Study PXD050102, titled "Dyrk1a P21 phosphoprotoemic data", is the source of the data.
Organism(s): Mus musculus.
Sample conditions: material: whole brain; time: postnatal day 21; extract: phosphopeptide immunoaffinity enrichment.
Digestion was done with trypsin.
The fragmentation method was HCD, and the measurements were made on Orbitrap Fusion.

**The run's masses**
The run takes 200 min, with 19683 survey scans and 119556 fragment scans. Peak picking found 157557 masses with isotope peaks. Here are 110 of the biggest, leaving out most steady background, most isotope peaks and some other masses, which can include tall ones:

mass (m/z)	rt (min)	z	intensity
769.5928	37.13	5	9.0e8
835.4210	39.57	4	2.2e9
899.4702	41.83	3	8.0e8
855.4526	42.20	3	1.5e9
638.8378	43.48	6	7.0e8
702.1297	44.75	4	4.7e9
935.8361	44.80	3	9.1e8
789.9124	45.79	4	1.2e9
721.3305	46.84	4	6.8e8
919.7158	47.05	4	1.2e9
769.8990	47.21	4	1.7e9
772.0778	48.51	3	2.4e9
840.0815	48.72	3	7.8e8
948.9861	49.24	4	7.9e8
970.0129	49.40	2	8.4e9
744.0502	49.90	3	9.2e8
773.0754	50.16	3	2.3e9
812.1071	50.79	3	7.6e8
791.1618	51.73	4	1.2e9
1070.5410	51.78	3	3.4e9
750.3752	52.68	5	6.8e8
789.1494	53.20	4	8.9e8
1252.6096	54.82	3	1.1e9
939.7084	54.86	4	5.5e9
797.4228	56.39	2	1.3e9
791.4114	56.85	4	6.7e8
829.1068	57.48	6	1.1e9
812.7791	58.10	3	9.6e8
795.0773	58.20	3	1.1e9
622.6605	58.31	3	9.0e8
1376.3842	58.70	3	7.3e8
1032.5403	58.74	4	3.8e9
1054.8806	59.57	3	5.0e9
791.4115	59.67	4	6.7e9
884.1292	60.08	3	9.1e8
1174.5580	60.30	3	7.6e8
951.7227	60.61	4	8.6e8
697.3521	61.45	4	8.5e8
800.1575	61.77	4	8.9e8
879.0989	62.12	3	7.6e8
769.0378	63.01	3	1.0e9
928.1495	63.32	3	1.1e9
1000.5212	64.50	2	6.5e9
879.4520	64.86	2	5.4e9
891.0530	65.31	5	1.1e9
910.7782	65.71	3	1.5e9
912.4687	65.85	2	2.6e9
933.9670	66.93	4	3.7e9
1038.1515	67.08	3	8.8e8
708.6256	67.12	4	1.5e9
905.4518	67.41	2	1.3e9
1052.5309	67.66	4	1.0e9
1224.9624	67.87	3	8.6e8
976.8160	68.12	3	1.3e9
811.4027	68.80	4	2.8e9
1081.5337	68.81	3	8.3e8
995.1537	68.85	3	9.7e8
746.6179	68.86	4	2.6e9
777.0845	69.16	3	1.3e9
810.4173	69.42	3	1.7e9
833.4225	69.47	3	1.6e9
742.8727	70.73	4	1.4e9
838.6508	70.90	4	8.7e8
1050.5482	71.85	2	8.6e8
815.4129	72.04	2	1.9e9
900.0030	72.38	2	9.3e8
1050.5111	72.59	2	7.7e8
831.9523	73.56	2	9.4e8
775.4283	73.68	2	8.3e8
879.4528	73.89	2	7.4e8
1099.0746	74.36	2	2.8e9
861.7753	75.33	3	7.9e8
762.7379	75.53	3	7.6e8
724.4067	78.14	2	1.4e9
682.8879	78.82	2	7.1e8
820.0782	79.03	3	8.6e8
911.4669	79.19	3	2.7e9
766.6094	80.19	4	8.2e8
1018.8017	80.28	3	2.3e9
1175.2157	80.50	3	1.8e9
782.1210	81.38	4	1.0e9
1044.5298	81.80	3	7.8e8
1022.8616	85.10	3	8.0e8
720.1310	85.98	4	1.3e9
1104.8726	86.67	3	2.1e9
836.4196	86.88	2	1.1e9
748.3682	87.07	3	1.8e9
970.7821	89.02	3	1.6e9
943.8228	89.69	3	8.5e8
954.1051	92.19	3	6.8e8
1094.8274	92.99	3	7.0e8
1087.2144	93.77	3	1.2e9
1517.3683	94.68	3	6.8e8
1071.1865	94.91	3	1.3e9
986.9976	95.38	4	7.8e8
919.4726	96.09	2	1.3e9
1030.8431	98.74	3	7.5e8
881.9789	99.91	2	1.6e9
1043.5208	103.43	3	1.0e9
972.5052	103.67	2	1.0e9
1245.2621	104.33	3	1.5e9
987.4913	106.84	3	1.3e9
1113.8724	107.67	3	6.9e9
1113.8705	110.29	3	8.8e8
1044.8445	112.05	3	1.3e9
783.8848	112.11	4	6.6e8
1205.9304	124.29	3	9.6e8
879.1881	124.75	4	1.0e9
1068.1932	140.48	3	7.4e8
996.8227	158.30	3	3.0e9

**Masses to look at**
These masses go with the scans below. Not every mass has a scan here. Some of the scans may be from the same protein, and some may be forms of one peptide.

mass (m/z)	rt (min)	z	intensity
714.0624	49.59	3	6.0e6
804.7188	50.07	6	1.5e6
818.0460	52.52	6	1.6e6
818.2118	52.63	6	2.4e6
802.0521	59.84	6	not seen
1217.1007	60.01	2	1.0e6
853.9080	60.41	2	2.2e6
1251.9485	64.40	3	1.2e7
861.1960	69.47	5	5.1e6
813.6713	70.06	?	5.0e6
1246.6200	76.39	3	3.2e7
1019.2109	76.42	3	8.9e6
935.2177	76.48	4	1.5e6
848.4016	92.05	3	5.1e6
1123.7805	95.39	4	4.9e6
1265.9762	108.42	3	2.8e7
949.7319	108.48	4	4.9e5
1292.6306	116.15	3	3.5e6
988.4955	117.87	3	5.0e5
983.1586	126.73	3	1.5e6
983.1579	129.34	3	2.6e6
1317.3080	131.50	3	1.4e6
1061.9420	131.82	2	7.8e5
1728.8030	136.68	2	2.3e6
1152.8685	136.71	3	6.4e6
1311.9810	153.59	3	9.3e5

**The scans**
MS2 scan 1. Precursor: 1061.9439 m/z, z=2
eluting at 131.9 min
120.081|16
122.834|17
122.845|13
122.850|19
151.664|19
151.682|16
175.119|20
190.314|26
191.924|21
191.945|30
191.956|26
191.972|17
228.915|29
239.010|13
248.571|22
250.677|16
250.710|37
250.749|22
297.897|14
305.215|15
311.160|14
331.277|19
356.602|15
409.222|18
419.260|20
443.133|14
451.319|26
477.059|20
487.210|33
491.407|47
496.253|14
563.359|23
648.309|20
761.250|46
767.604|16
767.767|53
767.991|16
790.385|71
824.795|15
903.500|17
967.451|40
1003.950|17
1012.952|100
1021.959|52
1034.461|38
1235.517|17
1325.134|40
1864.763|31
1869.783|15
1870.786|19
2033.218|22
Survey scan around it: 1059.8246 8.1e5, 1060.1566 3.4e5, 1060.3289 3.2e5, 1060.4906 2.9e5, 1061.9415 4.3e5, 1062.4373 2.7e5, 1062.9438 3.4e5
Assignment: (tmtpro)-NC(cam)S(ph)IDDEDFFSFSR
How sure: secure, 99%
Source protein: Zinc finger protein 597 (Zfp597, E9Q6S0)
Peaks accounted for: prec-H3PO4^2 at 1012.952 | y(6) at 790.385 | y(8) at 1034.461 | b(1) at 419.260 | b(3)-H3PO4 at 648.309 | y(1) at 175.119 | y(3) at 409.222 | b(8)-H3PO4 at 1235.517 | immonium F at 120.081 | whole tag at 305.215 | y(4) at 496.253

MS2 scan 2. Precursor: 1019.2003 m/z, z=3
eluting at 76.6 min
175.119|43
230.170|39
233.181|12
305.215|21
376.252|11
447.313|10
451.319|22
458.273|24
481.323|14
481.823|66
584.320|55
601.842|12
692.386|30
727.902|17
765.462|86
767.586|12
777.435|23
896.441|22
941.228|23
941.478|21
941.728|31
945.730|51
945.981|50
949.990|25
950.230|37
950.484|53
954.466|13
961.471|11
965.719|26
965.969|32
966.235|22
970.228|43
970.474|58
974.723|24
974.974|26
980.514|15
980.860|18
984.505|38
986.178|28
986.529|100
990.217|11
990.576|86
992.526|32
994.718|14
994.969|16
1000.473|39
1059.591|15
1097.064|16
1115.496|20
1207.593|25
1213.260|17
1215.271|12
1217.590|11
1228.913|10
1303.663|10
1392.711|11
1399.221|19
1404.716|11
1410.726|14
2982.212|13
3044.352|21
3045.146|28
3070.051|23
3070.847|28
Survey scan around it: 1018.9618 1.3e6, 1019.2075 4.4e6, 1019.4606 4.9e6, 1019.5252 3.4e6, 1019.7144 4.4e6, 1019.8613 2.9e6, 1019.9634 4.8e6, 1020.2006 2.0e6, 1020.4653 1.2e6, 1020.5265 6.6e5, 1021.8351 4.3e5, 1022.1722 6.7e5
Assignment: (tmtpro)-AETTEK(tmtpro)DAVTEDS(ph)PQPPLPSVR
How sure: probable, 90%
Source protein: TP53-binding protein 1 (Tp53bp1, P70399)
Peaks accounted for: prec-H3PO4^3 at 986.529 | y(9) at 990.576 | y(7) at 765.462 | b(12)^2 M+1 at 950.484 | y(1) at 175.119 | b(13)-H3PO4^2 at 984.505 | b(7)^2 at 692.386 | b(12)^2 at 949.990 | y(4) at 458.273 | b(9)^2 at 777.435 | whole tag at 305.215 | b(12)-NH3^2 at 941.478 | b(8)^2 at 727.902 | b(15)-H3PO4^2 at 1097.064 | y(10)-H3PO4 at 1059.591 | b(1) at 376.252 | y(13)-H3PO4 at 1404.716 | y(12)-H3PO4 at 1303.663

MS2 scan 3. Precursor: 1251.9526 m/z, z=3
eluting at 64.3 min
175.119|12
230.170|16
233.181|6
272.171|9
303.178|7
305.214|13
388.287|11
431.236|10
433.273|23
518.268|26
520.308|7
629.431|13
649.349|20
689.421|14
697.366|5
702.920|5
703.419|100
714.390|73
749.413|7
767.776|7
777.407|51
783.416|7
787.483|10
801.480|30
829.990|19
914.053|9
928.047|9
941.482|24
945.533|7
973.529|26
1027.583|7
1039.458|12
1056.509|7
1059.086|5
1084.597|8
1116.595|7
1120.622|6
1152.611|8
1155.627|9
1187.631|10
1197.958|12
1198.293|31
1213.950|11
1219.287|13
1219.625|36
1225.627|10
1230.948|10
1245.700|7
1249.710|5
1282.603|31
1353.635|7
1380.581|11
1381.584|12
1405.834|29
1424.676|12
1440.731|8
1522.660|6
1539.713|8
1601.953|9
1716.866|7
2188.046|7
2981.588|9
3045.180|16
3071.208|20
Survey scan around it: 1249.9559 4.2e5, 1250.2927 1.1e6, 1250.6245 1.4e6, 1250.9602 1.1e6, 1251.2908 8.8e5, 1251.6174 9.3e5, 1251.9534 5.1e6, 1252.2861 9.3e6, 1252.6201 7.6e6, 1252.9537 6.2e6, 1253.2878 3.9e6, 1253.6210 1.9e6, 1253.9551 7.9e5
Assignment: (tmtpro)-QSEQPVK(tmtpro)PVGPVM(ox)DDAAPEDSAS(ph)PVSQQR
How sure: secure, 98%
Source protein: TP53-binding protein 1 (Tp53bp1, P70399)
Peaks accounted for: b(7)^2 at 703.419 | y(6) at 714.390 | b(4) at 777.407 | prec-H3PO4^3 M+1 at 1219.625 | y(12)-H3PO4 at 1282.603 | b(9)^2 at 801.480 | b(7) at 1405.834 | b(6) at 973.529 | y(4) at 518.268 | y(9)-H3PO4 at 941.482 | b(1) at 433.273 | b(3) at 649.349 | b(10)^2 at 829.990 | whole tag at 305.214 | int. PVK(tmtpro) at 629.431 | prec-H3PO4^3 at 1219.287 | y(1) at 175.119 | y(12) M+1 at 1381.584 | y(9) at 1039.458 | y(14)-H3PO4 at 1424.676 | y(12) at 1380.581 | b(17)^2 at 1187.631 | y(3) at 431.236 | b(12)^2 at 928.047 | b(9) at 1601.953 | y(15)-H3PO4 at 1539.713 | a(6) at 945.533 | y(13)-H3PO4 at 1353.635 | y(2) at 303.178 | b(2) at 520.308 | b(15)^2 at 1116.595 | a(4) at 749.413 | y(7)-H3PO4 at 783.416 | y(10)-H3PO4 at 1056.509 | y(14) at 1522.660 | y(6)-NH3 at 697.366 | b(14)^2 at 1059.086

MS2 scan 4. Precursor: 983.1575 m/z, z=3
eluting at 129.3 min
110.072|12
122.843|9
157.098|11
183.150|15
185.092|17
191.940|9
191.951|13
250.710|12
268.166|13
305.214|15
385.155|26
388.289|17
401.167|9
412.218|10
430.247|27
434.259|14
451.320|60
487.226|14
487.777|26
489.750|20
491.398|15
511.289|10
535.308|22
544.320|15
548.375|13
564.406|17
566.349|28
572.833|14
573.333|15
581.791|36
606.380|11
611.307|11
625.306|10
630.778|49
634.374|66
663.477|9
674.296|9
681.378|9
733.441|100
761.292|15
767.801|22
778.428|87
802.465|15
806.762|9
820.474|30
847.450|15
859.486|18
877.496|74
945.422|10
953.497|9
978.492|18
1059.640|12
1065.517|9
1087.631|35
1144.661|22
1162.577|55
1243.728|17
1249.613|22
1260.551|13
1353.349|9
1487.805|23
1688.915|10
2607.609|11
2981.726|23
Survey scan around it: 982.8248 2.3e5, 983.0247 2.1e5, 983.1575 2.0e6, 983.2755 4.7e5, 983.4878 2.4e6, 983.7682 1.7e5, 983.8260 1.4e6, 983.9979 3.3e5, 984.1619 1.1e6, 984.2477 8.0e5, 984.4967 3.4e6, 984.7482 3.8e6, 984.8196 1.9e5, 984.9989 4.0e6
Assignment: (tmtpro)-ETVVSGPLGVEDISPSMS(ph)PDDK(tmtpro)
How sure: secure, 99%
Source protein: TP53-binding protein 1 (Tp53bp1, P70399)
Peaks accounted for: b(4) at 733.441 | y(4) at 778.428 | b(6) at 877.496 | b(3) at 634.374 | y(1) at 451.320 | y(8)-H3PO4 at 1162.577 | y(8)^2 at 630.778 | y(8)-H3PO4^2 at 581.791 | b(8) at 1087.631 | b(5) at 820.474 | y(2) at 566.349 | b(12) at 1487.805 | b(2) at 535.308 | y(9)-H3PO4 at 1249.613 | b(9) at 1144.661 | y(6)-H3PO4^2 at 489.750 | y(6)-H3PO4 at 978.492 | b(6)-H2O at 859.486 | int. SP at 185.092 | b(10) at 1243.728 | y(5)-H3PO4 at 847.450 | whole tag at 305.214 | b(5)-H2O at 802.465 | b(1) at 434.259 | int. GPL at 268.166 | y(8) at 1260.551 | a(8) at 1059.640 | int. PLGVED at 611.307 | int. GV at 157.098 | a(3) at 606.380 | y(9)-H3PO4^2 at 625.306 | y(5) at 945.422 | int. GVED at 401.167 | y(7)-H3PO4 at 1065.517 | y(9)^2 at 674.296 | y(3) at 681.378

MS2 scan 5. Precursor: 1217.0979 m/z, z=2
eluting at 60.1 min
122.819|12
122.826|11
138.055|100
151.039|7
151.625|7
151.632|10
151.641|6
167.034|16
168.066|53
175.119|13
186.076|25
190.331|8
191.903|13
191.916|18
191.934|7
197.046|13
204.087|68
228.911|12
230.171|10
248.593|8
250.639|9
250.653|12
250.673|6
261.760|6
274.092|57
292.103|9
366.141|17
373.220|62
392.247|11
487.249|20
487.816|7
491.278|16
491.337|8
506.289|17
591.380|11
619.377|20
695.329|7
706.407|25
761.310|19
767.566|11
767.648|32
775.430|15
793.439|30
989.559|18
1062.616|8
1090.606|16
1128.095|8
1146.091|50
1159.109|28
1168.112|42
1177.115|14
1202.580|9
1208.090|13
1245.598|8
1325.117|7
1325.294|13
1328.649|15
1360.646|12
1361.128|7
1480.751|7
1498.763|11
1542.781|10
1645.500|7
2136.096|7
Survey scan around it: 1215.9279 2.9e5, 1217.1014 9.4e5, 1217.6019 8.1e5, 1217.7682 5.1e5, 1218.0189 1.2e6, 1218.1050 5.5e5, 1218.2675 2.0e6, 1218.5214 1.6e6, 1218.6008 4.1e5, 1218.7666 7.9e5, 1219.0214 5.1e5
Assignment: (tmtpro)-SNISSPVTPTAASSSSTT(ph)PTR
How sure: outside chance, 35%
Runners-up: (tmtpro)-SNISSPVTPTAAS(ph)SSSTTPTR, outside chance, 15%; (tmtpro)-SNISSPVTPTAASS(ph)SSTTPTR, outside chance, 10%; (tmtpro)-SNISSPVTPT(ph)AASSSSTTPTR, outside chance, 10%
These differ only in where the modification sits.
Source protein: TP53-binding protein 1 (Tp53bp1, P70399), if the peptide is right
Peaks accounted for (best match): y(3) at 373.220 | prec-H3PO4^2 at 1168.112 | b(5) at 793.439 | b(4) at 706.407 | b(3) at 619.377 | b(7) at 989.559 | b(2) at 506.289 | b(8) at 1090.606 | b(5)-H2O at 775.430 | prec-H2O^2 at 1208.090 | y(1) at 175.119 | a(3) at 591.380 | b(1) at 392.247 | y(16)-H3PO4 at 1542.781 | y(13)-H3PO4 at 1245.598 | a(8) at 1062.616

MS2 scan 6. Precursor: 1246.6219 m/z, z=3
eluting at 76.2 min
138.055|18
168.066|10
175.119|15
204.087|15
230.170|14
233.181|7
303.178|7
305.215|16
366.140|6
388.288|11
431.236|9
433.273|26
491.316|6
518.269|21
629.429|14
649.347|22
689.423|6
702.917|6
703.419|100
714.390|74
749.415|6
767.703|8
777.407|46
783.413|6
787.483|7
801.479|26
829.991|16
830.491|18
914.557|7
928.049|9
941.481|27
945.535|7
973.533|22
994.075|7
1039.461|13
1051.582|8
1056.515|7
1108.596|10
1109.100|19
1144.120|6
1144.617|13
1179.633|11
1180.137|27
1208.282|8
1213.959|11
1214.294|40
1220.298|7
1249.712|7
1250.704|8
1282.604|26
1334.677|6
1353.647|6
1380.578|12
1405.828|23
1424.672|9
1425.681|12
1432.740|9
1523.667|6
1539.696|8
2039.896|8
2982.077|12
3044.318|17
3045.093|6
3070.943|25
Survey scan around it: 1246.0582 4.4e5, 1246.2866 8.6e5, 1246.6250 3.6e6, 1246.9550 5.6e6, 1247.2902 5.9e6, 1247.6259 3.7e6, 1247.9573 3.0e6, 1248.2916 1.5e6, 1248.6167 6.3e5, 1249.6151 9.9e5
Against scan 3, this peptide measures about 15.99 Da lighter. Recurring here: that scan's b(12)^2, y(1), y(2), y(3), y(4), y(6), y(9) and y(12). Shifted by that mass, divided by the ion's charge: that scan's b(15)^2 to 1108.596, b(17)^2 to 1179.633.
Assignment: (tmtpro)-QSEQPVK(tmtpro)PVGPVMDDAAPEDSAS(ph)PVSQQR
How sure: secure, 98%
Source protein: TP53-binding protein 1 (Tp53bp1, P70399)
Peaks accounted for: b(7)^2 at 703.419 | y(6) at 714.390 | b(4) at 777.407 | prec-H3PO4^3 M+1 at 1214.294 | b(17)^2 M+1 at 1180.137 | y(9)-H3PO4 at 941.481 | y(12)-H3PO4 at 1282.604 | b(9)^2 at 801.479 | b(1) at 433.273 | b(7) at 1405.828 | b(6) at 973.533 | b(3) at 649.347 | y(4) at 518.269 | b(15)^2 M+1 at 1109.100 | b(10)^2 M+1 at 830.491 | whole tag at 305.215 | b(10)^2 at 829.991 | y(1) at 175.119 | int. PVK(tmtpro) at 629.429 | y(9) at 1039.461 | b(16)^2 M+1 at 1144.617 | y(12) at 1380.578 | y(14)-H3PO4 M+1 at 1425.681 | b(17)^2 at 1179.633 | prec-H3PO4^3 at 1213.959 | b(15)^2 at 1108.596 | y(3) at 431.236 | b(12)^2 at 928.049 | y(14)-H3PO4 at 1424.672 | y(15)-H3PO4 at 1539.696 | a(6) at 945.535 | y(10)-H3PO4 at 1056.515 | y(2) at 303.178 | b(16)^2 at 1144.120 | y(13)-H3PO4 at 1353.647 | a(4) at 749.415 | y(7)-H3PO4 at 783.413

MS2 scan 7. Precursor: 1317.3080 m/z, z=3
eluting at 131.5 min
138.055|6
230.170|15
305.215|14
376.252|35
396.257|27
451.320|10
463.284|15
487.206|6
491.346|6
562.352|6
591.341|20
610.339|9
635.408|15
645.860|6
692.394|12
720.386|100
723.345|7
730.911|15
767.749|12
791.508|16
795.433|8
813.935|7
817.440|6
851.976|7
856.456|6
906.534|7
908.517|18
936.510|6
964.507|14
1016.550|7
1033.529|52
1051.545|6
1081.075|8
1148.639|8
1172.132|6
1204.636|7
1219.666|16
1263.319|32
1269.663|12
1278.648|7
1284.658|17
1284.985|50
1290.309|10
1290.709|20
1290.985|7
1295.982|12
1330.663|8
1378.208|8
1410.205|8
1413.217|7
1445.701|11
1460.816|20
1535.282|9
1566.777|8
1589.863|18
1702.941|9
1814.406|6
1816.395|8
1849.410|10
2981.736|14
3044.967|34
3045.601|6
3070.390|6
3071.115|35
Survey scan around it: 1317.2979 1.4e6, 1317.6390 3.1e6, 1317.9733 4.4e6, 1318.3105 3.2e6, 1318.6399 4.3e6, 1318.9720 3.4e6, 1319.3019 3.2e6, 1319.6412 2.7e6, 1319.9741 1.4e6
Assignment: (tmtpro)-ASQEPFS(ph)PAEDVM(ox)ETDLLEGLAANQDRPSK(tmtpro)
How sure: secure, 99%
Source protein: TP53-binding protein 1 (Tp53bp1, P70399)
Peaks accounted for: b(4) at 720.386 | b(7)-H3PO4 at 1033.529 | prec-H3PO4^3 M+1 at 1284.985 | b(1) at 376.252 | y(4)^2 at 396.257 | b(3) at 591.341 | y(11) at 1460.816 | y(9) at 1290.709 | y(12) at 1589.863 | y(14)^2 at 908.517 | prec-H3PO4^3 at 1284.658 | y(8) at 1219.666 | y(4) at 791.508 | y(11)^2 at 730.911 | y(3) at 635.408 | b(2) at 463.284 | b(6) at 964.507 | whole tag at 305.215 | prec-CH4SO^3 at 1295.982 | a(4) at 692.394 | b(11)-H3PO4 at 1445.701 | y(1) at 451.320 | y(8)^2 at 610.339 | y(13) at 1702.941 | y(26)-H3PO4^2 at 1566.777 | y(17)^2 at 1081.075 | y(23)^2 at 1410.205 | y(23)-CH4SO^2 at 1378.208 | y(12)^2 at 795.433 | y(7) at 1148.639 | b(10)-H3PO4 at 1330.663 | y(16)^2 at 1016.550 | y(13)^2 at 851.976 | y(5) at 906.534 | b(5) at 817.440 | y(9)^2 at 645.860 | a(6) at 936.510

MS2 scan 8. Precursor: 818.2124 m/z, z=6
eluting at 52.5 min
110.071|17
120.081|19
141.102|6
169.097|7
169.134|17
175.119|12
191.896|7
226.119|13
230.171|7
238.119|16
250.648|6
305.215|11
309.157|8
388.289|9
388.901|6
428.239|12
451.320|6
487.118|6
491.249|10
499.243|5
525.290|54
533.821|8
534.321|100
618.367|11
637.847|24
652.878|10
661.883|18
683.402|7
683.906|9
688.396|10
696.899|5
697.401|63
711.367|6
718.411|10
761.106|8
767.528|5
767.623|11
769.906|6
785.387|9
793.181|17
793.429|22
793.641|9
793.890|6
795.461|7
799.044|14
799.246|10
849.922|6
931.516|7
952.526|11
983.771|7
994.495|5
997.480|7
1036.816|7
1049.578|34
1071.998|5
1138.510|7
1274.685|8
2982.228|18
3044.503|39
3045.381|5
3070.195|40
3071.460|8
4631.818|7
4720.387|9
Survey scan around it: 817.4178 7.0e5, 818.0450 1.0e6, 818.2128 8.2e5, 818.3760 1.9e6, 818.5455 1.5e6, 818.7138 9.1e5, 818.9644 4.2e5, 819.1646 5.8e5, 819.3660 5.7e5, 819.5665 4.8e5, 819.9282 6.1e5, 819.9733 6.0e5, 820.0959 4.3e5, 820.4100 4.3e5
Assignment: (tmtpro)-GSGEK(tmtpro)PASAPVDDTES(ph)LHS(ph)QGEEEFEM(ox)PQPPHGHVLHR selected as M+1
How sure: outside chance, 35%
Runners-up: (tmtpro)-GSGEK(tmtpro)PASAPVDDT(ph)ESLHS(ph)QGEEEFEM(ox)PQPPHGHVLHR selected as M+1, outside chance, 25%; (tmtpro)-GSGEK(tmtpro)PASAPVDDT(ph)ES(ph)LHSQGEEEFEM(ox)PQPPHGHVLHR selected as M+1, outside chance, 20%
These differ only in where the modification sits.
Source protein: TP53-binding protein 1 (Tp53bp1, P70399)
Peaks accounted for (best match): b(5)^2 at 534.321 | b(9)^2 at 697.401 | y(9)^2 at 525.290 | y(9) at 1049.578 | y(11)^2 at 637.847 | immonium F at 120.081 | b(8)^2 at 661.883 | immonium H at 110.071 | int. PQ at 226.119 | y(7)^2 at 428.239 | y(1) at 175.119 | whole tag at 305.215 | y(8) at 952.526 | b(7)^2 at 618.367 | b(9)-H2O^2 at 688.396 | y(6) at 718.411 | b(8)-H2O^2 at 652.878 | y(11) at 1274.685 | b(11)^2 at 795.461 | int. PA at 169.097 | y(12)^2 at 711.367 | int. PA-CO at 141.102

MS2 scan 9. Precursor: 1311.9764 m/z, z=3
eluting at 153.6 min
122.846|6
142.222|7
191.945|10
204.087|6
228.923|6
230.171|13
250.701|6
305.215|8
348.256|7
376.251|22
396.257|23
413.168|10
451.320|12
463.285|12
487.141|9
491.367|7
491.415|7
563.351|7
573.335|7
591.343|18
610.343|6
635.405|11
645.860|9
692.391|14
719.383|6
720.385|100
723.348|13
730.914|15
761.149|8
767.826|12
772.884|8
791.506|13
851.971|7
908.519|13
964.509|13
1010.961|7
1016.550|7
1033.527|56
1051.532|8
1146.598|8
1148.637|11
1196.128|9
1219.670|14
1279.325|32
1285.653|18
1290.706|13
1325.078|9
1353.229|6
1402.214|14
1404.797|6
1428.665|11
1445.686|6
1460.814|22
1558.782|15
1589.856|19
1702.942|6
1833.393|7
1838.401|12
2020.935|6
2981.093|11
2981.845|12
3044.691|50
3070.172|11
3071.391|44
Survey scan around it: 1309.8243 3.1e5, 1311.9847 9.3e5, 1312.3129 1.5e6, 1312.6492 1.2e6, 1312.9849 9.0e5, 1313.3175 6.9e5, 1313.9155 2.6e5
Relative to scan 7, this peptide measures about 15.99 Da lighter. Recurring here: that scan's y(9)^2, y(11), y(11)^2, y(12), y(13), y(13)^2, y(14)^2 and y(16)^2. Moved by the same mass, divided by the ion's charge: scan 7's y(23)^2 to 1402.214.
Assignment: (tmtpro)-ASQEPFS(ph)PAEDVMETDLLEGLAANQDRPSK(tmtpro)
How sure: secure, 99%
Source protein: TP53-binding protein 1 (Tp53bp1, P70399)
Peaks accounted for: b(4) at 720.385 | b(7)-H3PO4 at 1033.527 | prec-H3PO4^3 at 1279.325 | y(4)^2 at 396.257 | y(11) at 1460.814 | b(1) at 376.251 | y(12) at 1589.856 | b(3) at 591.343 | y(11)^2 at 730.914 | y(26)-H3PO4^2 at 1558.782 | y(8) at 1219.670 | a(4) at 692.391 | y(23)^2 at 1402.214 | y(9) at 1290.706 | b(6) at 964.509 | y(4) at 791.506 | y(14)^2 at 908.519 | b(2) at 463.285 | y(1) at 451.320 | y(7) at 1148.637 | y(3) at 635.405 | int. PAED at 413.168 | y(19)^2 at 1196.128 | y(9)^2 at 645.860 | y(18)^2 at 1146.598 | whole tag at 305.215 | y(13)^2 at 851.971 | a(1) at 348.256 | y(16)^2 at 1016.550 | a(3) at 563.351 | b(3)-H2O at 573.335 | b(11)-H3PO4 at 1445.686 | y(13) at 1702.942 | b(16)-H3PO4 at 2020.935 | y(8)^2 at 610.343

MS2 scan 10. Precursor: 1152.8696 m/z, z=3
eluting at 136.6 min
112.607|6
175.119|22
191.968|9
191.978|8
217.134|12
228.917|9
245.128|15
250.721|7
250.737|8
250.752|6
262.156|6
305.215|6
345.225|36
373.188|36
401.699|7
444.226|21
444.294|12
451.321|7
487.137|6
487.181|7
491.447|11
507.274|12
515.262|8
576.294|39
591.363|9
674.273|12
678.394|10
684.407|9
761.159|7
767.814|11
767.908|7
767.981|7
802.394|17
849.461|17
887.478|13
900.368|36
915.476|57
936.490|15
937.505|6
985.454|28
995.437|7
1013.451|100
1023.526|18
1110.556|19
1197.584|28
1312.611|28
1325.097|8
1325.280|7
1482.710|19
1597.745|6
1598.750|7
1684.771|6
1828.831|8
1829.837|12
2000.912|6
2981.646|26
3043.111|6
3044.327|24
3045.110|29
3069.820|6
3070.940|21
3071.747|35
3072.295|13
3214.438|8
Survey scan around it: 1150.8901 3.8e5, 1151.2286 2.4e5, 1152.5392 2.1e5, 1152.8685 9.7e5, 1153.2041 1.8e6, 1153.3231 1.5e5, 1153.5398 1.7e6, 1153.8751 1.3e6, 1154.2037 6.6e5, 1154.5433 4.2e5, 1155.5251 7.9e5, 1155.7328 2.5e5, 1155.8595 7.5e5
Assignment: (tmtpro)-SDS(ph)PEIPFQAATGSSDGLDSSSSGNSFVGLR
How sure: secure, 99%
Source protein: TP53-binding protein 1 (Tp53bp1, P70399)
Peaks accounted for: b(6) at 1013.451 | b(6)-H3PO4 at 915.476 | b(3)-H3PO4 at 576.294 | int. PFQ at 373.188 | y(3) at 345.225 | b(5) at 900.368 | y(13) at 1312.611 | a(6) at 985.454 | y(12) at 1197.584 | y(1) at 175.119 | int. PFQA at 444.226 | y(15) at 1482.710 | y(11) at 1110.556 | y(10) at 1023.526 | b(5)-H3PO4 at 802.394 | y(8) at 849.461 | int. PF at 245.128 | y(9) at 936.490 | int. PF-CO at 217.134 | b(2) at 507.274 | y(4) at 444.294 | y(19) M+1 at 1829.837 | b(3) at 674.273 | y(6) at 678.394 | y(5) at 591.363 | int. PFQAA at 515.262 | y(19) at 1828.831 | b(6)-H2O at 995.437 | y(16) M+1 at 1598.750 | y(21) at 2000.912 | y(16) at 1597.745 | y(17) at 1684.771 | whole tag at 305.215

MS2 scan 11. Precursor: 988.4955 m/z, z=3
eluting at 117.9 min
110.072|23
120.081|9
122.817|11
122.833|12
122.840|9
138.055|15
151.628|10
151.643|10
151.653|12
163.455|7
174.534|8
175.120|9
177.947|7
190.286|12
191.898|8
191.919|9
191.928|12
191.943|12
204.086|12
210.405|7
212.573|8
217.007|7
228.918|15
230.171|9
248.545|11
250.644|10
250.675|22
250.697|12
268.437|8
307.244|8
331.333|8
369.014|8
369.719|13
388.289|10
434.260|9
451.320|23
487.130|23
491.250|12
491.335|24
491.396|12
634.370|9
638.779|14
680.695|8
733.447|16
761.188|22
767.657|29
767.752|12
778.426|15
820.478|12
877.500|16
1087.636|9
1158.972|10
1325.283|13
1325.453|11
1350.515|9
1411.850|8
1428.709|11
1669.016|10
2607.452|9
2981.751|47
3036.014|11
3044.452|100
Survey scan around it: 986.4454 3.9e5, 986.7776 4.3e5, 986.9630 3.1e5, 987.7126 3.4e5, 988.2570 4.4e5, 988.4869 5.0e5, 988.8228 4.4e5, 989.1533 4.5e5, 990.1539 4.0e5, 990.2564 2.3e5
Relative to scan 4, the neutral mass is about 16.01 Da heavier. Recurring here: that scan's b(1), b(3), b(4), b(5), b(6), b(8), y(1) and y(4). Shifted by that mass, divided by the ion's charge: scan 4's y(8)^2 to 638.779.
Assignment: (tmtpro)-ETVVSGPLGVEDISPSM(ox)S(ph)PDDK(tmtpro)
How sure: favoured, 70%
Runners-up: (tmtpro)-ETVVSGPLGVEDISPS(ph)M(ox)SPDDK(tmtpro), outside chance, 15%
These differ only in where the modification sits.
Source protein: TP53-binding protein 1 (Tp53bp1, P70399)
Peaks accounted for (best match): y(1) at 451.320 | b(4) at 733.447 | b(6) at 877.500 | y(4) at 778.426 | y(8)^2 at 638.779 | b(5) at 820.478 | b(8) at 1087.636 | b(3) at 634.370 | b(1) at 434.260

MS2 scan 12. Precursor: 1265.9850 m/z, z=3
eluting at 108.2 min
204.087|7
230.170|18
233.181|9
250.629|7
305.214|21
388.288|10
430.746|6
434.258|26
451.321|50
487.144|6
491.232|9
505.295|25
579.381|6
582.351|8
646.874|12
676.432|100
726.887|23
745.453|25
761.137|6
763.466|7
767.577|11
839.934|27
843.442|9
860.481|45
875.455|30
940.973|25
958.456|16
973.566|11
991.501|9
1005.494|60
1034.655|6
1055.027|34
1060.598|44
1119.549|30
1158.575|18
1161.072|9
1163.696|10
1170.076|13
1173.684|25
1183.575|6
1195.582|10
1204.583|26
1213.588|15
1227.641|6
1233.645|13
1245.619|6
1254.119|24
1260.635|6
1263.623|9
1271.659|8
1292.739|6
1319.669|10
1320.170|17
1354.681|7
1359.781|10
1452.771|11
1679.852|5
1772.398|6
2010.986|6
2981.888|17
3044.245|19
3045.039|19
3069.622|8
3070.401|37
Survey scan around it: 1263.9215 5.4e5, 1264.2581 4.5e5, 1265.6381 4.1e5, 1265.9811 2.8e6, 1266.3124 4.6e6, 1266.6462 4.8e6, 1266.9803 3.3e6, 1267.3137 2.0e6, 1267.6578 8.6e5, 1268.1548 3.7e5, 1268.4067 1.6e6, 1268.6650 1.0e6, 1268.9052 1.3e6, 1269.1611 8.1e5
Assignment: (tmtpro)-EAPK(tmtpro)EEC(cam)PEAMEVETSVISIDS(ph)PQK(tmtpro)
How sure: probable, 90%
Source protein: TP53-binding protein 1 (Tp53bp1, P70399)
Peaks accounted for: y(3) at 676.432 | b(12)^2 at 1005.494 | y(1) at 451.321 | y(5)-H3PO4 at 860.481 | y(7)-H3PO4 at 1060.598 | b(13)^2 at 1055.027 | b(10)^2 at 875.455 | b(14)^2 at 1119.549 | b(9)^2 at 839.934 | b(1) at 434.258 | b(16)-H2O^2 at 1204.583 | y(4)-H3PO4 at 745.453 | y(8)-H3PO4 at 1173.684 | b(2) at 505.295 | b(11)^2 at 940.973 | b(17)-H2O^2 at 1254.119 | b(7)^2 at 726.887 | whole tag at 305.214 | y(7) at 1158.575 | b(18)^2 M+1 at 1320.170 | y(5) at 958.456 | b(16)^2 at 1213.588 | b(15)^2 at 1170.076 | b(6)^2 at 646.874 | y(6)-H3PO4 at 973.566 | b(7) at 1452.771 | y(10)-H3PO4 at 1359.781 | b(5) at 1163.696 | b(18)^2 at 1319.669 | b(15)-H2O^2 at 1161.072 | b(5)^2 at 582.351 | y(8) at 1271.659 | b(19)-NH3^2 at 1354.681 | b(6) at 1292.739 | y(2) at 579.381 | y(5)-H3PO4^2 at 430.746 | b(4) at 1034.655

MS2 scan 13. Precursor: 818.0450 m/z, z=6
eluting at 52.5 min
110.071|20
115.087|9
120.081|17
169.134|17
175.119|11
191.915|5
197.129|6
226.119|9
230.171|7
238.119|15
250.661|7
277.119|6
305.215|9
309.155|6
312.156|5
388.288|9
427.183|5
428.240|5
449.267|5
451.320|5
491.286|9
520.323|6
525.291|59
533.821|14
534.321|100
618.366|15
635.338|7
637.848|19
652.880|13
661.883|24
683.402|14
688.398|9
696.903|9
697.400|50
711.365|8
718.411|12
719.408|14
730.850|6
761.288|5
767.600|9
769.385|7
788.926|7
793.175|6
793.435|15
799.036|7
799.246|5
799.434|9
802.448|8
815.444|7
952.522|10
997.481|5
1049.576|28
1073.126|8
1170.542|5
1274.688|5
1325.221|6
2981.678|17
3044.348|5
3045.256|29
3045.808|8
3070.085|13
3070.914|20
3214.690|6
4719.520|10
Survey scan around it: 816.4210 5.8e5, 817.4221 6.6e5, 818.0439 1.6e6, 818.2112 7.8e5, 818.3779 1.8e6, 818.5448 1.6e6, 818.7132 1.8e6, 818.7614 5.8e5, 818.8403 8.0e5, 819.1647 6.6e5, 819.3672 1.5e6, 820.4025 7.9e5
Assignment: (tmtpro)-GSGEK(tmtpro)PASAPVDDTES(ph)LHS(ph)QGEEEFEM(ox)PQPPHGHVLHR
How sure: outside chance, 35%
Runners-up: (tmtpro)-GSGEK(tmtpro)PASAPVDDT(ph)ESLHS(ph)QGEEEFEM(ox)PQPPHGHVLHR, outside chance, 20%; (tmtpro)-GSGEK(tmtpro)PASAPVDDT(ph)ES(ph)LHSQGEEEFEM(ox)PQPPHGHVLHR, outside chance, 15%; (tmtpro)-GSGEK(tmtpro)PAS(ph)APVDDTESLHS(ph)QGEEEFEM(ox)PQPPHGHVLHR, outside chance, 10%
These differ only in where the modification sits.
Source protein: TP53-binding protein 1 (Tp53bp1, P70399), if the peptide is right
Peaks accounted for (best match): b(5)^2 at 534.321 | y(9)^2 at 525.291 | b(9)^2 at 697.400 | y(9) at 1049.576 | b(8)^2 at 661.883 | immonium H at 110.071 | y(11)^2 at 637.848 | int. PV-CO at 169.134 | immonium F at 120.081 | b(7)^2 at 618.366 | b(8)-H2O^2 at 652.880 | y(6) at 718.411 | y(1) at 175.119 | y(8) at 952.522 | int. PQ at 226.119 | b(9)-H2O^2 at 688.398 | whole tag at 305.215 | y(12)^2 at 711.365 | b(4) at 635.338 | int. PV at 197.129 | int. EF at 277.119 | y(7)^2 at 428.240 | int. PVD at 312.156 | y(11) at 1274.688 | b(2) at 449.267 | int. PVDD at 427.183

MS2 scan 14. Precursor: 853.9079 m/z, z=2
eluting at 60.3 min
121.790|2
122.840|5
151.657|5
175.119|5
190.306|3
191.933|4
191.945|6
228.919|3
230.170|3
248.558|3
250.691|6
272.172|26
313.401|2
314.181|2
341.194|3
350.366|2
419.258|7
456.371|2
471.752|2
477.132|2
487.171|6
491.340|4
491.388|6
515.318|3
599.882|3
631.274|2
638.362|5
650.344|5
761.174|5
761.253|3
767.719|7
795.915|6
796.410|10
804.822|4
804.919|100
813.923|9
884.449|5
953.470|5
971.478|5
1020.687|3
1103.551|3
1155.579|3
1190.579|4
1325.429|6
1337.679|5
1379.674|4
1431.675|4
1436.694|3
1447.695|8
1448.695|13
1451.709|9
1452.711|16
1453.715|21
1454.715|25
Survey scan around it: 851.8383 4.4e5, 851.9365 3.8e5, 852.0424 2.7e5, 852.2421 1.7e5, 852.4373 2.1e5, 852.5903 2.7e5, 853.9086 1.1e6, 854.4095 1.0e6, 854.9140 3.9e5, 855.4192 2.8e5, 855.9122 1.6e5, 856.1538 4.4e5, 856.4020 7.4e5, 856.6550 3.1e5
Assignment: (tmtpro)-NSGSFSSPSIS(ph)PR
How sure: probable, 95%
Source protein: Microtubule-associated tumor suppressor 1 homolog (Mtus1, Q5HZI1)
Peaks accounted for: prec-H3PO4^2 at 804.919 | y(2) at 272.172 | b(1) at 419.258 | b(4) at 650.344 | y(6)-H3PO4 at 638.362 | b(7) at 971.478 | b(6) at 884.449 | b(7)-H2O at 953.470 | b(11)-H3PO4 at 1337.679 | y(1) at 175.119 | y(12)-H3PO4 at 1190.579 | y(3)-H3PO4 at 341.194 | y(11)-H3PO4 at 1103.551

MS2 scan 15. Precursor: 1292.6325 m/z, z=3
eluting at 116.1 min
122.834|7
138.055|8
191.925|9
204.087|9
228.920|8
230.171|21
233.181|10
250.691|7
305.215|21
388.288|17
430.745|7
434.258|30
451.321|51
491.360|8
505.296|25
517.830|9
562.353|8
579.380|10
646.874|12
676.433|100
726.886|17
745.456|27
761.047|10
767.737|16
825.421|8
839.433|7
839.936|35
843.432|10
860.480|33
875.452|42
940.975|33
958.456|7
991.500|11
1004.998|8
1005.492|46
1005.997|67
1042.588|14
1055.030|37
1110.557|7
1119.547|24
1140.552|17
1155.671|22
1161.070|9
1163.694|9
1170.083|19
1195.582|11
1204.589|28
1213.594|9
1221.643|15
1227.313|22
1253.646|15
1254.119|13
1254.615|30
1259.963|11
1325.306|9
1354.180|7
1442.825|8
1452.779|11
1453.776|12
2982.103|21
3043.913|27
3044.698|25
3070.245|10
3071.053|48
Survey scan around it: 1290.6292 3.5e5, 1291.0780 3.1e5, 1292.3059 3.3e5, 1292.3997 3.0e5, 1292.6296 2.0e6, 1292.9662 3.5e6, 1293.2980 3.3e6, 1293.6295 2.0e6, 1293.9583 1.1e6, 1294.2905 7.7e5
Compared with scan 12, this peptide measures about 79.94 Da heavier. Shared peaks include that scan's b(13)^2, b(14)^2, b(15)^2, b(16)^2, y(1), y(2), y(3) and y(5).
Assignment: (tmtpro)-EAPK(tmtpro)EEC(cam)PEAMEVETSVIS(ph)IDS(ph)PQK(tmtpro)
How sure: secure, 98%
Source protein: TP53-binding protein 1 (Tp53bp1, P70399)
Peaks accounted for: y(3) at 676.433 | b(12)^2 M+1 at 1005.997 | y(1) at 451.321 | b(12)^2 at 1005.492 | b(10)^2 at 875.452 | b(13)^2 at 1055.030 | b(9)^2 at 839.936 | y(5)-H3PO4 at 860.480 | b(11)^2 at 940.975 | b(17)-NH3^2 at 1254.615 | b(1) at 434.258 | b(16)-H2O^2 at 1204.589 | y(4)-H3PO4 at 745.456 | b(2) at 505.296 | b(14)^2 at 1119.547 | whole tag at 305.215 | b(15)^2 at 1170.083 | b(7)^2 at 726.886 | y(8)-H3PO4 at 1253.646 | b(17)-H2O^2 at 1254.119 | b(6)^2 at 646.874 | b(7) M+1 at 1453.776 | b(7) at 1452.779 | prec-H3PO4^3 at 1259.963 | y(4) at 843.432 | y(2) at 579.380 | b(16)^2 at 1213.594 | b(15)-H2O^2 at 1161.070 | b(4)^2 at 517.830 | b(5) at 1163.694 | y(2)-NH3 at 562.353 | y(4)-H2O at 825.421 | b(19)-H3PO4^2 at 1354.180 | y(5)-H3PO4^2 at 430.745 | y(5) at 958.456

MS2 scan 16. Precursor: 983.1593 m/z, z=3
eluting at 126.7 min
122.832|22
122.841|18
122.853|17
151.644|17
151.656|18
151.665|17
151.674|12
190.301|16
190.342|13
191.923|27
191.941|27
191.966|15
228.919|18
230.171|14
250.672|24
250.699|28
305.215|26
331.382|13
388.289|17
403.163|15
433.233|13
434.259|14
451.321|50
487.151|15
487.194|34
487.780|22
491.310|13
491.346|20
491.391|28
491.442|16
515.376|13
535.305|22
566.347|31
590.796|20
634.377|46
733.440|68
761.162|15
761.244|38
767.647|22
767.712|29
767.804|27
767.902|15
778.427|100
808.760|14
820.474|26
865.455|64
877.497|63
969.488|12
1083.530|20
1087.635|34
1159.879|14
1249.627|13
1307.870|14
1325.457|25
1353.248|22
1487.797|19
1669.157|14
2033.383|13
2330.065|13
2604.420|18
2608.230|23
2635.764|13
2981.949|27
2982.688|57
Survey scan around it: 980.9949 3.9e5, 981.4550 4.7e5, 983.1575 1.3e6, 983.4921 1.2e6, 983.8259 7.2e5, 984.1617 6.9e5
Same precursor as scan 4, but 3 min earlier. A modification may sit on another residue here, which would move the fragments between the two sites. Recurring here: scan 4's b(4), b(5), b(6), b(8), b(12), y(1), y(2) and y(4).
Assignment: (tmtpro)-ETVVSGPLGVEDIS(ph)PSMSPDDK(tmtpro)
How sure: secure, 99%
Source protein: TP53-binding protein 1 (Tp53bp1, P70399)
Peaks accounted for: y(4) at 778.427 | b(4) at 733.440 | y(5) at 865.455 | b(6) at 877.497 | y(1) at 451.321 | b(3) at 634.377 | b(8) at 1087.635 | y(2) at 566.347 | b(5) at 820.474 | whole tag at 305.215 | b(2) at 535.305 | y(7) at 1083.530 | y(8)^2 at 590.796 | b(12) at 1487.797 | int. PSMS at 403.163 | b(1) at 434.259 | y(5)^2 at 433.233

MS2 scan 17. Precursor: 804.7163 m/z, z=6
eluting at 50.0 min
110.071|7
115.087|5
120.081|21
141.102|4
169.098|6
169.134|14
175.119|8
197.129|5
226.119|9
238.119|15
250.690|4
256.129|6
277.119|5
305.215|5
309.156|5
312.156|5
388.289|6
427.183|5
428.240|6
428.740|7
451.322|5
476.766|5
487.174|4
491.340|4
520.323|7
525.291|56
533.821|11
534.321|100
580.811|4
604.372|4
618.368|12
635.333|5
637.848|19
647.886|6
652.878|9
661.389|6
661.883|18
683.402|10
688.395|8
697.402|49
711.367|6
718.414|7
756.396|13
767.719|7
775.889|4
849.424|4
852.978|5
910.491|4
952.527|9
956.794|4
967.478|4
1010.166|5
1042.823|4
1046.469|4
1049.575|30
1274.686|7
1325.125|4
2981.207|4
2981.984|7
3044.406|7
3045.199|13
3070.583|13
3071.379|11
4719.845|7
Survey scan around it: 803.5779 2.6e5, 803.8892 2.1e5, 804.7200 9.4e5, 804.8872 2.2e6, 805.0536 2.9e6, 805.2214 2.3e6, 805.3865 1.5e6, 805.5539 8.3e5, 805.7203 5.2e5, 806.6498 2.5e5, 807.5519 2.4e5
Assignment: (tmtpro)-GSGEK(tmtpro)PASAPVDDTESLHS(ph)QGEEEFEM(ox)PQPPHGHVLHR
How sure: uncertain, 40%
Runners-up: (tmtpro)-GSGEK(tmtpro)PASAPVDDTES(ph)LHSQGEEEFEM(ox)PQPPHGHVLHR, outside chance, 35%; (tmtpro)-GSGEK(tmtpro)PASAPVDDT(ph)ESLHSQGEEEFEM(ox)PQPPHGHVLHR, outside chance, 10%
These differ only in where the modification sits.
Source protein: TP53-binding protein 1 (Tp53bp1, P70399)
Peaks accounted for (best match): b(5)^2 at 534.321 | y(9)^2 at 525.291 | b(9)^2 at 697.402 | y(9) at 1049.575 | immonium F at 120.081 | y(11)^2 at 637.848 | b(8)^2 at 661.883 | int. PAS-H2O at 238.119 | int. PV-CO at 169.134 | b(7)^2 at 618.368 | int. PQ at 226.119 | b(8)-H2O^2 at 652.878 | y(8) at 952.527 | y(1) at 175.119 | b(9)-H2O^2 at 688.395 | immonium H at 110.071 | y(6) at 718.414 | y(11) at 1274.686 | int. PA at 169.098 | y(7)^2 at 428.240 | y(5) at 661.389 | int. PAS at 256.129 | y(12)^2 at 711.367 | int. PVD at 312.156 | b(4) at 635.333 | y(8)^2 at 476.766 | whole tag at 305.215 | int. PV at 197.129 | b(12)^2 at 852.978 | int. PVDD at 427.183 | int. EF at 277.119 | b(13)^2 at 910.491 | y(13)^2 at 775.889 | b(24)^3 at 1042.823 | y(10)-NH3^2 at 580.811 | b(22)^3 at 956.794 | y(14)^2 at 849.424 | int. PA-CO at 141.102

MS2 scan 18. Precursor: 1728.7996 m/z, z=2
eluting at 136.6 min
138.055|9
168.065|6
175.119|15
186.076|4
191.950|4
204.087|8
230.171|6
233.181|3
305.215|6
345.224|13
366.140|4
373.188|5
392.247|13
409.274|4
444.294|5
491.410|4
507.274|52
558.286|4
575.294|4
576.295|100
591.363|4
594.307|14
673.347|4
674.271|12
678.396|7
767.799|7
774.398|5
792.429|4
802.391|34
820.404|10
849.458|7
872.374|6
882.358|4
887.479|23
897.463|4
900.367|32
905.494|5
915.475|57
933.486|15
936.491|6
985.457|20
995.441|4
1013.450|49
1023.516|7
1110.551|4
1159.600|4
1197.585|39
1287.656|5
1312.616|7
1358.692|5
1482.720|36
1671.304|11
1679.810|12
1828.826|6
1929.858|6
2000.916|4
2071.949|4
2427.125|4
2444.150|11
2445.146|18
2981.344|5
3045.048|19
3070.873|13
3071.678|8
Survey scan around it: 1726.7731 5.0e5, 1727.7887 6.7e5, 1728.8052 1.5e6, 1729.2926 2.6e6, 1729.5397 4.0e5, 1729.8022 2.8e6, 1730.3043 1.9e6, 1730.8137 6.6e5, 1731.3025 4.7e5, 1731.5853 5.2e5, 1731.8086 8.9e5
Same neutral mass as scan 10, in a different charge state and at about the same time. Shared peaks include that scan's y(9), y(10), y(11), y(12), y(13), y(15), y(19) and y(21).
Assignment: (tmtpro)-SDS(ph)PEIPFQAATGSSDGLDSSSSGNSFVGLR
How sure: secure, 99%
Source protein: TP53-binding protein 1 (Tp53bp1, P70399)
Peaks accounted for: b(3)-H3PO4 at 576.295 | b(6)-H3PO4 at 915.475 | b(2) at 507.274 | b(6) at 1013.450 | y(12) at 1197.585 | y(15) at 1482.720 | b(5)-H3PO4 at 802.391 | b(5) at 900.367 | a(6) at 985.457 | y(25) M+1 at 2445.146 | y(1) at 175.119 | y(3) at 345.224 | b(1) at 392.247 | prec-H3PO4^2 at 1679.810 | b(3) at 674.271 | y(25) at 2444.150 | y(13) at 1312.616 | y(8) at 849.458 | y(10) at 1023.516 | y(6) at 678.396 | y(9) at 936.491 | y(19) at 1828.826 | whole tag at 305.215 | a(5) at 872.374 | int. PFQ at 373.188 | b(9)-H3PO4 at 1287.656 | y(4) at 444.294 | b(10)-H3PO4 at 1358.692 | b(6)-H2O at 995.441 | y(21) at 2000.916 | y(22) at 2071.949 | y(5) at 591.363 | y(11) at 1110.551 | y(25)-NH3 at 2427.125 | b(4)-H3PO4 at 673.347 | b(5)-H2O at 882.358 | b(8)-H3PO4 at 1159.600 | y(7) at 792.429

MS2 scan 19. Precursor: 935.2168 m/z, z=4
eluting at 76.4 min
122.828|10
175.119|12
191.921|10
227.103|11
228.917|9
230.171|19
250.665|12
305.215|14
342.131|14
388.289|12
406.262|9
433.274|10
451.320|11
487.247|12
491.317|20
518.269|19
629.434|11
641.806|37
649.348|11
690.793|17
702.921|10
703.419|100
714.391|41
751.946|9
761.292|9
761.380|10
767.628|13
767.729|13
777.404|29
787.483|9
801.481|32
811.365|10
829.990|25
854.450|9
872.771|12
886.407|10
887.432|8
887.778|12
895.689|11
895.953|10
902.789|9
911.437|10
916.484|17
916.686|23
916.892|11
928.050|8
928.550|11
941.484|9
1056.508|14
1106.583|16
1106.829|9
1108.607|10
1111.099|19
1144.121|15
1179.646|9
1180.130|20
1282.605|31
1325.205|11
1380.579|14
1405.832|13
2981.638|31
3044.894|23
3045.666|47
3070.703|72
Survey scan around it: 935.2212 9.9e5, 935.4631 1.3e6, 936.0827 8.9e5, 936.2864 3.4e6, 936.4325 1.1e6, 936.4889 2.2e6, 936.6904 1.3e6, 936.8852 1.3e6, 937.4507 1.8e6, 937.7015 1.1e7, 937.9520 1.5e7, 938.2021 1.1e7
The same neutral mass as scan 6, at another charge and at about the same time. Shared peaks include scan 6's b(12)^2, b(15)^2, b(16)^2, b(17)^2, y(1), y(4), y(6) and y(12).
Assignment: (tmtpro)-QSEQPVK(tmtpro)PVGPVMDDAAPEDSAS(ph)PVSQQR
How sure: probable, 95%
Source protein: TP53-binding protein 1 (Tp53bp1, P70399)
Peaks accounted for: b(7)^2 at 703.419 | y(6) at 714.391 | y(12)-H3PO4^2 at 641.806 | b(9)^2 at 801.481 | y(12)-H3PO4 at 1282.605 | b(4) at 777.404 | b(10)^2 at 829.990 | y(4) at 518.269 | y(12)^2 at 690.793 | b(16)^2 at 1144.121 | whole tag at 305.215 | int. PED at 342.131 | y(12) at 1380.579 | y(10)-H3PO4 at 1056.508 | b(7) at 1405.832 | y(1) at 175.119 | b(3) at 649.348 | b(12)^2 M+1 at 928.550 | int. PVK(tmtpro) at 629.434 | int. PE at 227.103 | b(15)^2 at 1108.607 | b(1) at 433.274 | y(8)-H3PO4 at 854.450 | b(17)^2 at 1179.646 | y(9)-H3PO4 at 941.484 | b(8)^2 at 751.946 | b(12)^2 at 928.050

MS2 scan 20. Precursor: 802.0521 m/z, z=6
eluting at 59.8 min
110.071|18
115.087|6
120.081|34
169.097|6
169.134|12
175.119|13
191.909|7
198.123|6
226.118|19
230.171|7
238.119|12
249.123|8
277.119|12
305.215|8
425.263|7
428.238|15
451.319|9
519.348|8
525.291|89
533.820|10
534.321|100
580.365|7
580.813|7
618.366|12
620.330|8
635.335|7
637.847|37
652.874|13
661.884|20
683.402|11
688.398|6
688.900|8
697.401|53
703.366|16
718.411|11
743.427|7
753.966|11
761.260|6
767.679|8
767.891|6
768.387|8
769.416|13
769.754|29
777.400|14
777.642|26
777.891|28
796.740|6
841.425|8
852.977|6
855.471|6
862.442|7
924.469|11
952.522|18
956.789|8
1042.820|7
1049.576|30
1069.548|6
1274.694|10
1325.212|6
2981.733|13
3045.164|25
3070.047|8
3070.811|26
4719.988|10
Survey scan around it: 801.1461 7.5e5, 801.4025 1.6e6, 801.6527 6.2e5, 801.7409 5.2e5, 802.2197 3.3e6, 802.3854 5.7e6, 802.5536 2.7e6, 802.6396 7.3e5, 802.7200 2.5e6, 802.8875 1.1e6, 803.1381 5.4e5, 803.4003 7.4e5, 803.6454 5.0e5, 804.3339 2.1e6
Assignment: (tmtpro)-GSGEK(tmtpro)PASAPVDDTESLHS(ph)QGEEEFEMPQPPHGHVLHR
How sure: uncertain, 40%
Runners-up: (tmtpro)-GSGEK(tmtpro)PASAPVDDTES(ph)LHSQGEEEFEMPQPPHGHVLHR, outside chance, 35%; (tmtpro)-GSGEK(tmtpro)PASAPVDDT(ph)ESLHSQGEEEFEMPQPPHGHVLHR, outside chance, 15%
These differ only in where the modification sits.
Source protein: TP53-binding protein 1 (Tp53bp1, P70399)
Peaks accounted for (best match): b(5)^2 at 534.321 | y(9)^2 at 525.291 | b(9)^2 at 697.401 | y(11)^2 at 637.847 | immonium F at 120.081 | y(9) at 1049.576 | b(8)^2 at 661.884 | int. PQ at 226.118 | immonium H at 110.071 | y(8) at 952.522 | y(12)^2 at 703.366 | y(7)^2 at 428.238 | b(8)-H2O^2 at 652.874 | y(1) at 175.119 | int. EF at 277.119 | b(7)^2 at 618.366 | y(6) at 718.411 | y(11) at 1274.694 | b(22)^3 at 956.789 | y(14)^2 at 841.425 | whole tag at 305.215 | b(9)-H2O^2 M+1 at 688.900 | int. EF-CO at 249.123 | y(13)^2 M+1 at 768.387 | b(4) at 635.335 | y(10)-NH3^2 at 580.813 | y(3) at 425.263 | b(24)^3 at 1042.820 | b(9)-H2O^2 at 688.398 | y(13)^2 at 767.891 | int. PQ-CO at 198.123 | b(12)^2 at 852.977 | y(7) at 855.471 | int. PA at 169.097

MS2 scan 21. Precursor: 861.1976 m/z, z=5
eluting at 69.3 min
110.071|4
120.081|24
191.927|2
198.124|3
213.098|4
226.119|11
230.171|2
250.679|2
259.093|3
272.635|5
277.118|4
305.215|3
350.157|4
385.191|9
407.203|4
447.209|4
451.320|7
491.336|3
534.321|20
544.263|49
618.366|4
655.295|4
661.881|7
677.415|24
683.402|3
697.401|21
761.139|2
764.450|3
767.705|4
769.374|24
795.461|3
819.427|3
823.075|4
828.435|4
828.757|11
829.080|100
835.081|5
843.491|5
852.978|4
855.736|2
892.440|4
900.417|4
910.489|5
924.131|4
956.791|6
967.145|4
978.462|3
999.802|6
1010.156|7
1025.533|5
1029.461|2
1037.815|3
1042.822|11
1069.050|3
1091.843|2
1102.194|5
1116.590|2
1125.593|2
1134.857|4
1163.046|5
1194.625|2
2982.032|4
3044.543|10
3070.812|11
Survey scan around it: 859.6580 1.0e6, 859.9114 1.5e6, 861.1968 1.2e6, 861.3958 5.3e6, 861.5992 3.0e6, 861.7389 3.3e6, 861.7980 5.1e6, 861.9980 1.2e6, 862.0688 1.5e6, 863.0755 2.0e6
Assignment: (tmtpro)-GSGEK(tmtpro)PASAPVDDTESLHS(ph)QGEEEFEMPQPPHGH
How sure: probable, 95%
Runners-up: (tmtpro)-GSGEK(tmtpro)PASAPVDDTES(ph)LHSQGEEEFEMPQPPHGH, outside chance, 5%
These differ only in where the modification sits.
Source protein: TP53-binding protein 1 (Tp53bp1, P70399)
Peaks accounted for (best match): y(5) at 544.263 | y(7) at 769.374 | immonium F at 120.081 | b(9)^2 at 697.401 | b(5)^2 at 534.321 | int. PQ at 226.119 | b(24)^3 at 1042.822 | y(7)^2 at 385.191 | b(8)^2 at 661.881 | b(22)^3 at 956.791 | b(23)^3 at 999.802 | b(15)^2 at 1025.533 | b(13)^2 at 910.489 | y(5)^2 at 272.635 | y(3) at 350.157 | y(8) at 900.417 | immonium H at 110.071 | y(4) at 447.209 | int. EF at 277.118 | b(26)^3 at 1134.857 | y(6)-NH3 at 655.295 | b(12)^2 at 852.978 | b(7)^2 at 618.366 | y(2) at 213.098 | b(16)^2 at 1069.050 | int. PQ-CO at 198.124 | b(11)^2 at 795.461 | int. EE at 259.093 | whole tag at 305.215 | b(17)^2 at 1125.593 | b(17)-H2O^2 at 1116.590 | y(9) at 1029.461 | b(25)^3 at 1091.843

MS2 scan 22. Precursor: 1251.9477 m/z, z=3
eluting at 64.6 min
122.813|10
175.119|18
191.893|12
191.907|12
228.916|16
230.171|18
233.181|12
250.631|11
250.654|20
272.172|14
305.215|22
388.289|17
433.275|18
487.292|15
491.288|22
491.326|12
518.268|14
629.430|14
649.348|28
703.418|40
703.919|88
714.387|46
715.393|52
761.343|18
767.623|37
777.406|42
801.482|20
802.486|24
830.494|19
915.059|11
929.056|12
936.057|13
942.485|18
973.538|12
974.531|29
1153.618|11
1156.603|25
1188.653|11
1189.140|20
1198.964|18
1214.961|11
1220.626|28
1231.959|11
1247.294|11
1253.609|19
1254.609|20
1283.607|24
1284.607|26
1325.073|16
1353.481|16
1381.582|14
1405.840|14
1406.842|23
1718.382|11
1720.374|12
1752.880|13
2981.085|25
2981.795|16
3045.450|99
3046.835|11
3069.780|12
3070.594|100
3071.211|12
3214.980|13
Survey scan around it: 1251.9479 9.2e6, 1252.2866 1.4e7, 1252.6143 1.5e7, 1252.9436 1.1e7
Same precursor as scan 3 and at about the same time. The peaks in common include that scan's b(4), b(6), b(7), b(7)^2, b(9)^2, y(1), y(4) and y(6).
Assignment: (tmtpro)-QSEQPVK(tmtpro)PVGPVM(ox)DDAAPEDSAS(ph)PVSQQR
How sure: favoured, 65%
Runners-up: (tmtpro)-QSEQPVK(tmtpro)PVGPVM(ox)DDAAPEDS(ph)ASPVSQQR, outside chance, 20%
These differ only in where the modification sits.
Source protein: TP53-binding protein 1 (Tp53bp1, P70399)
Peaks accounted for (best match): y(6) at 714.387 | b(4) at 777.406 | b(7)^2 at 703.418 | b(3) at 649.348 | b(7) M+1 at 1406.842 | whole tag at 305.215 | b(9)^2 at 801.482 | y(1) at 175.119 | b(1) at 433.275 | y(4) at 518.268 | b(7) at 1405.840 | b(6) at 973.538 | y(4)-H2O^2 at 250.631

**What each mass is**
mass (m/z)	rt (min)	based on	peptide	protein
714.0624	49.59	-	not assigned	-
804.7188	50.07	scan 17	(tmtpro)-GSGEK(tmtpro)PASAPVDDTESLHS(ph)QGEEEFEM(ox)PQPPHGHVLHR (site uncertain)	Tp53bp1
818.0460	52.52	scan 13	(tmtpro)-GSGEK(tmtpro)PASAPVDDTES(ph)LHS(ph)QGEEEFEM(ox)PQPPHGHVLHR (only a guess)	Tp53bp1, if the peptide is right
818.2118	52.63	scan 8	(tmtpro)-GSGEK(tmtpro)PASAPVDDTES(ph)LHS(ph)QGEEEFEM(ox)PQPPHGHVLHR selected as M+1 (site uncertain)	Tp53bp1
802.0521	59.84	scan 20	(tmtpro)-GSGEK(tmtpro)PASAPVDDTESLHS(ph)QGEEEFEMPQPPHGHVLHR (site uncertain)	Tp53bp1
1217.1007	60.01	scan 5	(tmtpro)-SNISSPVTPTAASSSSTT(ph)PTR (only a guess)	Tp53bp1, if the peptide is right
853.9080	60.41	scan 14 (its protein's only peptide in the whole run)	(tmtpro)-NSGSFSSPSIS(ph)PR	Mtus1 (rests on one peptide)
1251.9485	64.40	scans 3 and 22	(tmtpro)-QSEQPVK(tmtpro)PVGPVM(ox)DDAAPEDSAS(ph)PVSQQR	Tp53bp1
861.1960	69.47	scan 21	(tmtpro)-GSGEK(tmtpro)PASAPVDDTESLHS(ph)QGEEEFEMPQPPHGH (site uncertain)	Tp53bp1
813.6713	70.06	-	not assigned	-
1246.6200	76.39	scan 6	(tmtpro)-QSEQPVK(tmtpro)PVGPVMDDAAPEDSAS(ph)PVSQQR	Tp53bp1
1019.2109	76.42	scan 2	(tmtpro)-AETTEK(tmtpro)DAVTEDS(ph)PQPPLPSVR	Tp53bp1
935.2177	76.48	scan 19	(tmtpro)-QSEQPVK(tmtpro)PVGPVMDDAAPEDSAS(ph)PVSQQR	Tp53bp1
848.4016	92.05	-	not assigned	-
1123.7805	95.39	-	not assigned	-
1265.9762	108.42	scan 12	(tmtpro)-EAPK(tmtpro)EEC(cam)PEAMEVETSVISIDS(ph)PQK(tmtpro)	Tp53bp1
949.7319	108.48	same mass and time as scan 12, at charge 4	(tmtpro)-EAPK(tmtpro)EEC(cam)PEAMEVETSVISIDS(ph)PQK(tmtpro)	Tp53bp1
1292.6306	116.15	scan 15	(tmtpro)-EAPK(tmtpro)EEC(cam)PEAMEVETSVIS(ph)IDS(ph)PQK(tmtpro)	Tp53bp1
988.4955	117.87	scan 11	(tmtpro)-ETVVSGPLGVEDISPSM(ox)S(ph)PDDK(tmtpro) (site uncertain)	Tp53bp1
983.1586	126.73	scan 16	(tmtpro)-ETVVSGPLGVEDIS(ph)PSMSPDDK(tmtpro)	Tp53bp1
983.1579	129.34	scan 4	(tmtpro)-ETVVSGPLGVEDISPSMS(ph)PDDK(tmtpro)	Tp53bp1
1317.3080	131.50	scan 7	(tmtpro)-ASQEPFS(ph)PAEDVM(ox)ETDLLEGLAANQDRPSK(tmtpro)	Tp53bp1
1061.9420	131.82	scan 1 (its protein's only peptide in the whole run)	(tmtpro)-NC(cam)S(ph)IDDEDFFSFSR	Zfp597 (rests on one peptide)
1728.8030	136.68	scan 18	(tmtpro)-SDS(ph)PEIPFQAATGSSDGLDSSSSGNSFVGLR	Tp53bp1
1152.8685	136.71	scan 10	(tmtpro)-SDS(ph)PEIPFQAATGSSDGLDSSSSGNSFVGLR	Tp53bp1
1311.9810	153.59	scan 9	(tmtpro)-ASQEPFS(ph)PAEDVMETDLLEGLAANQDRPSK(tmtpro)	Tp53bp1

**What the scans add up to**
- Scans 2, 3, 4, 6, 7, 8, 9, 10, 11, 12, 15, 16, 17, 18, 19, 20, 21 and 22: 8 peptides of TP53-binding protein 1 (Tp53bp1, P70399). These scans cover residues 698-722, 810-831, 1074-1102, 1109-1138, 1198-1235, 1410-1431 and 1457-1487 of its 1969 residues. Scans 5 and 13 may belong here too.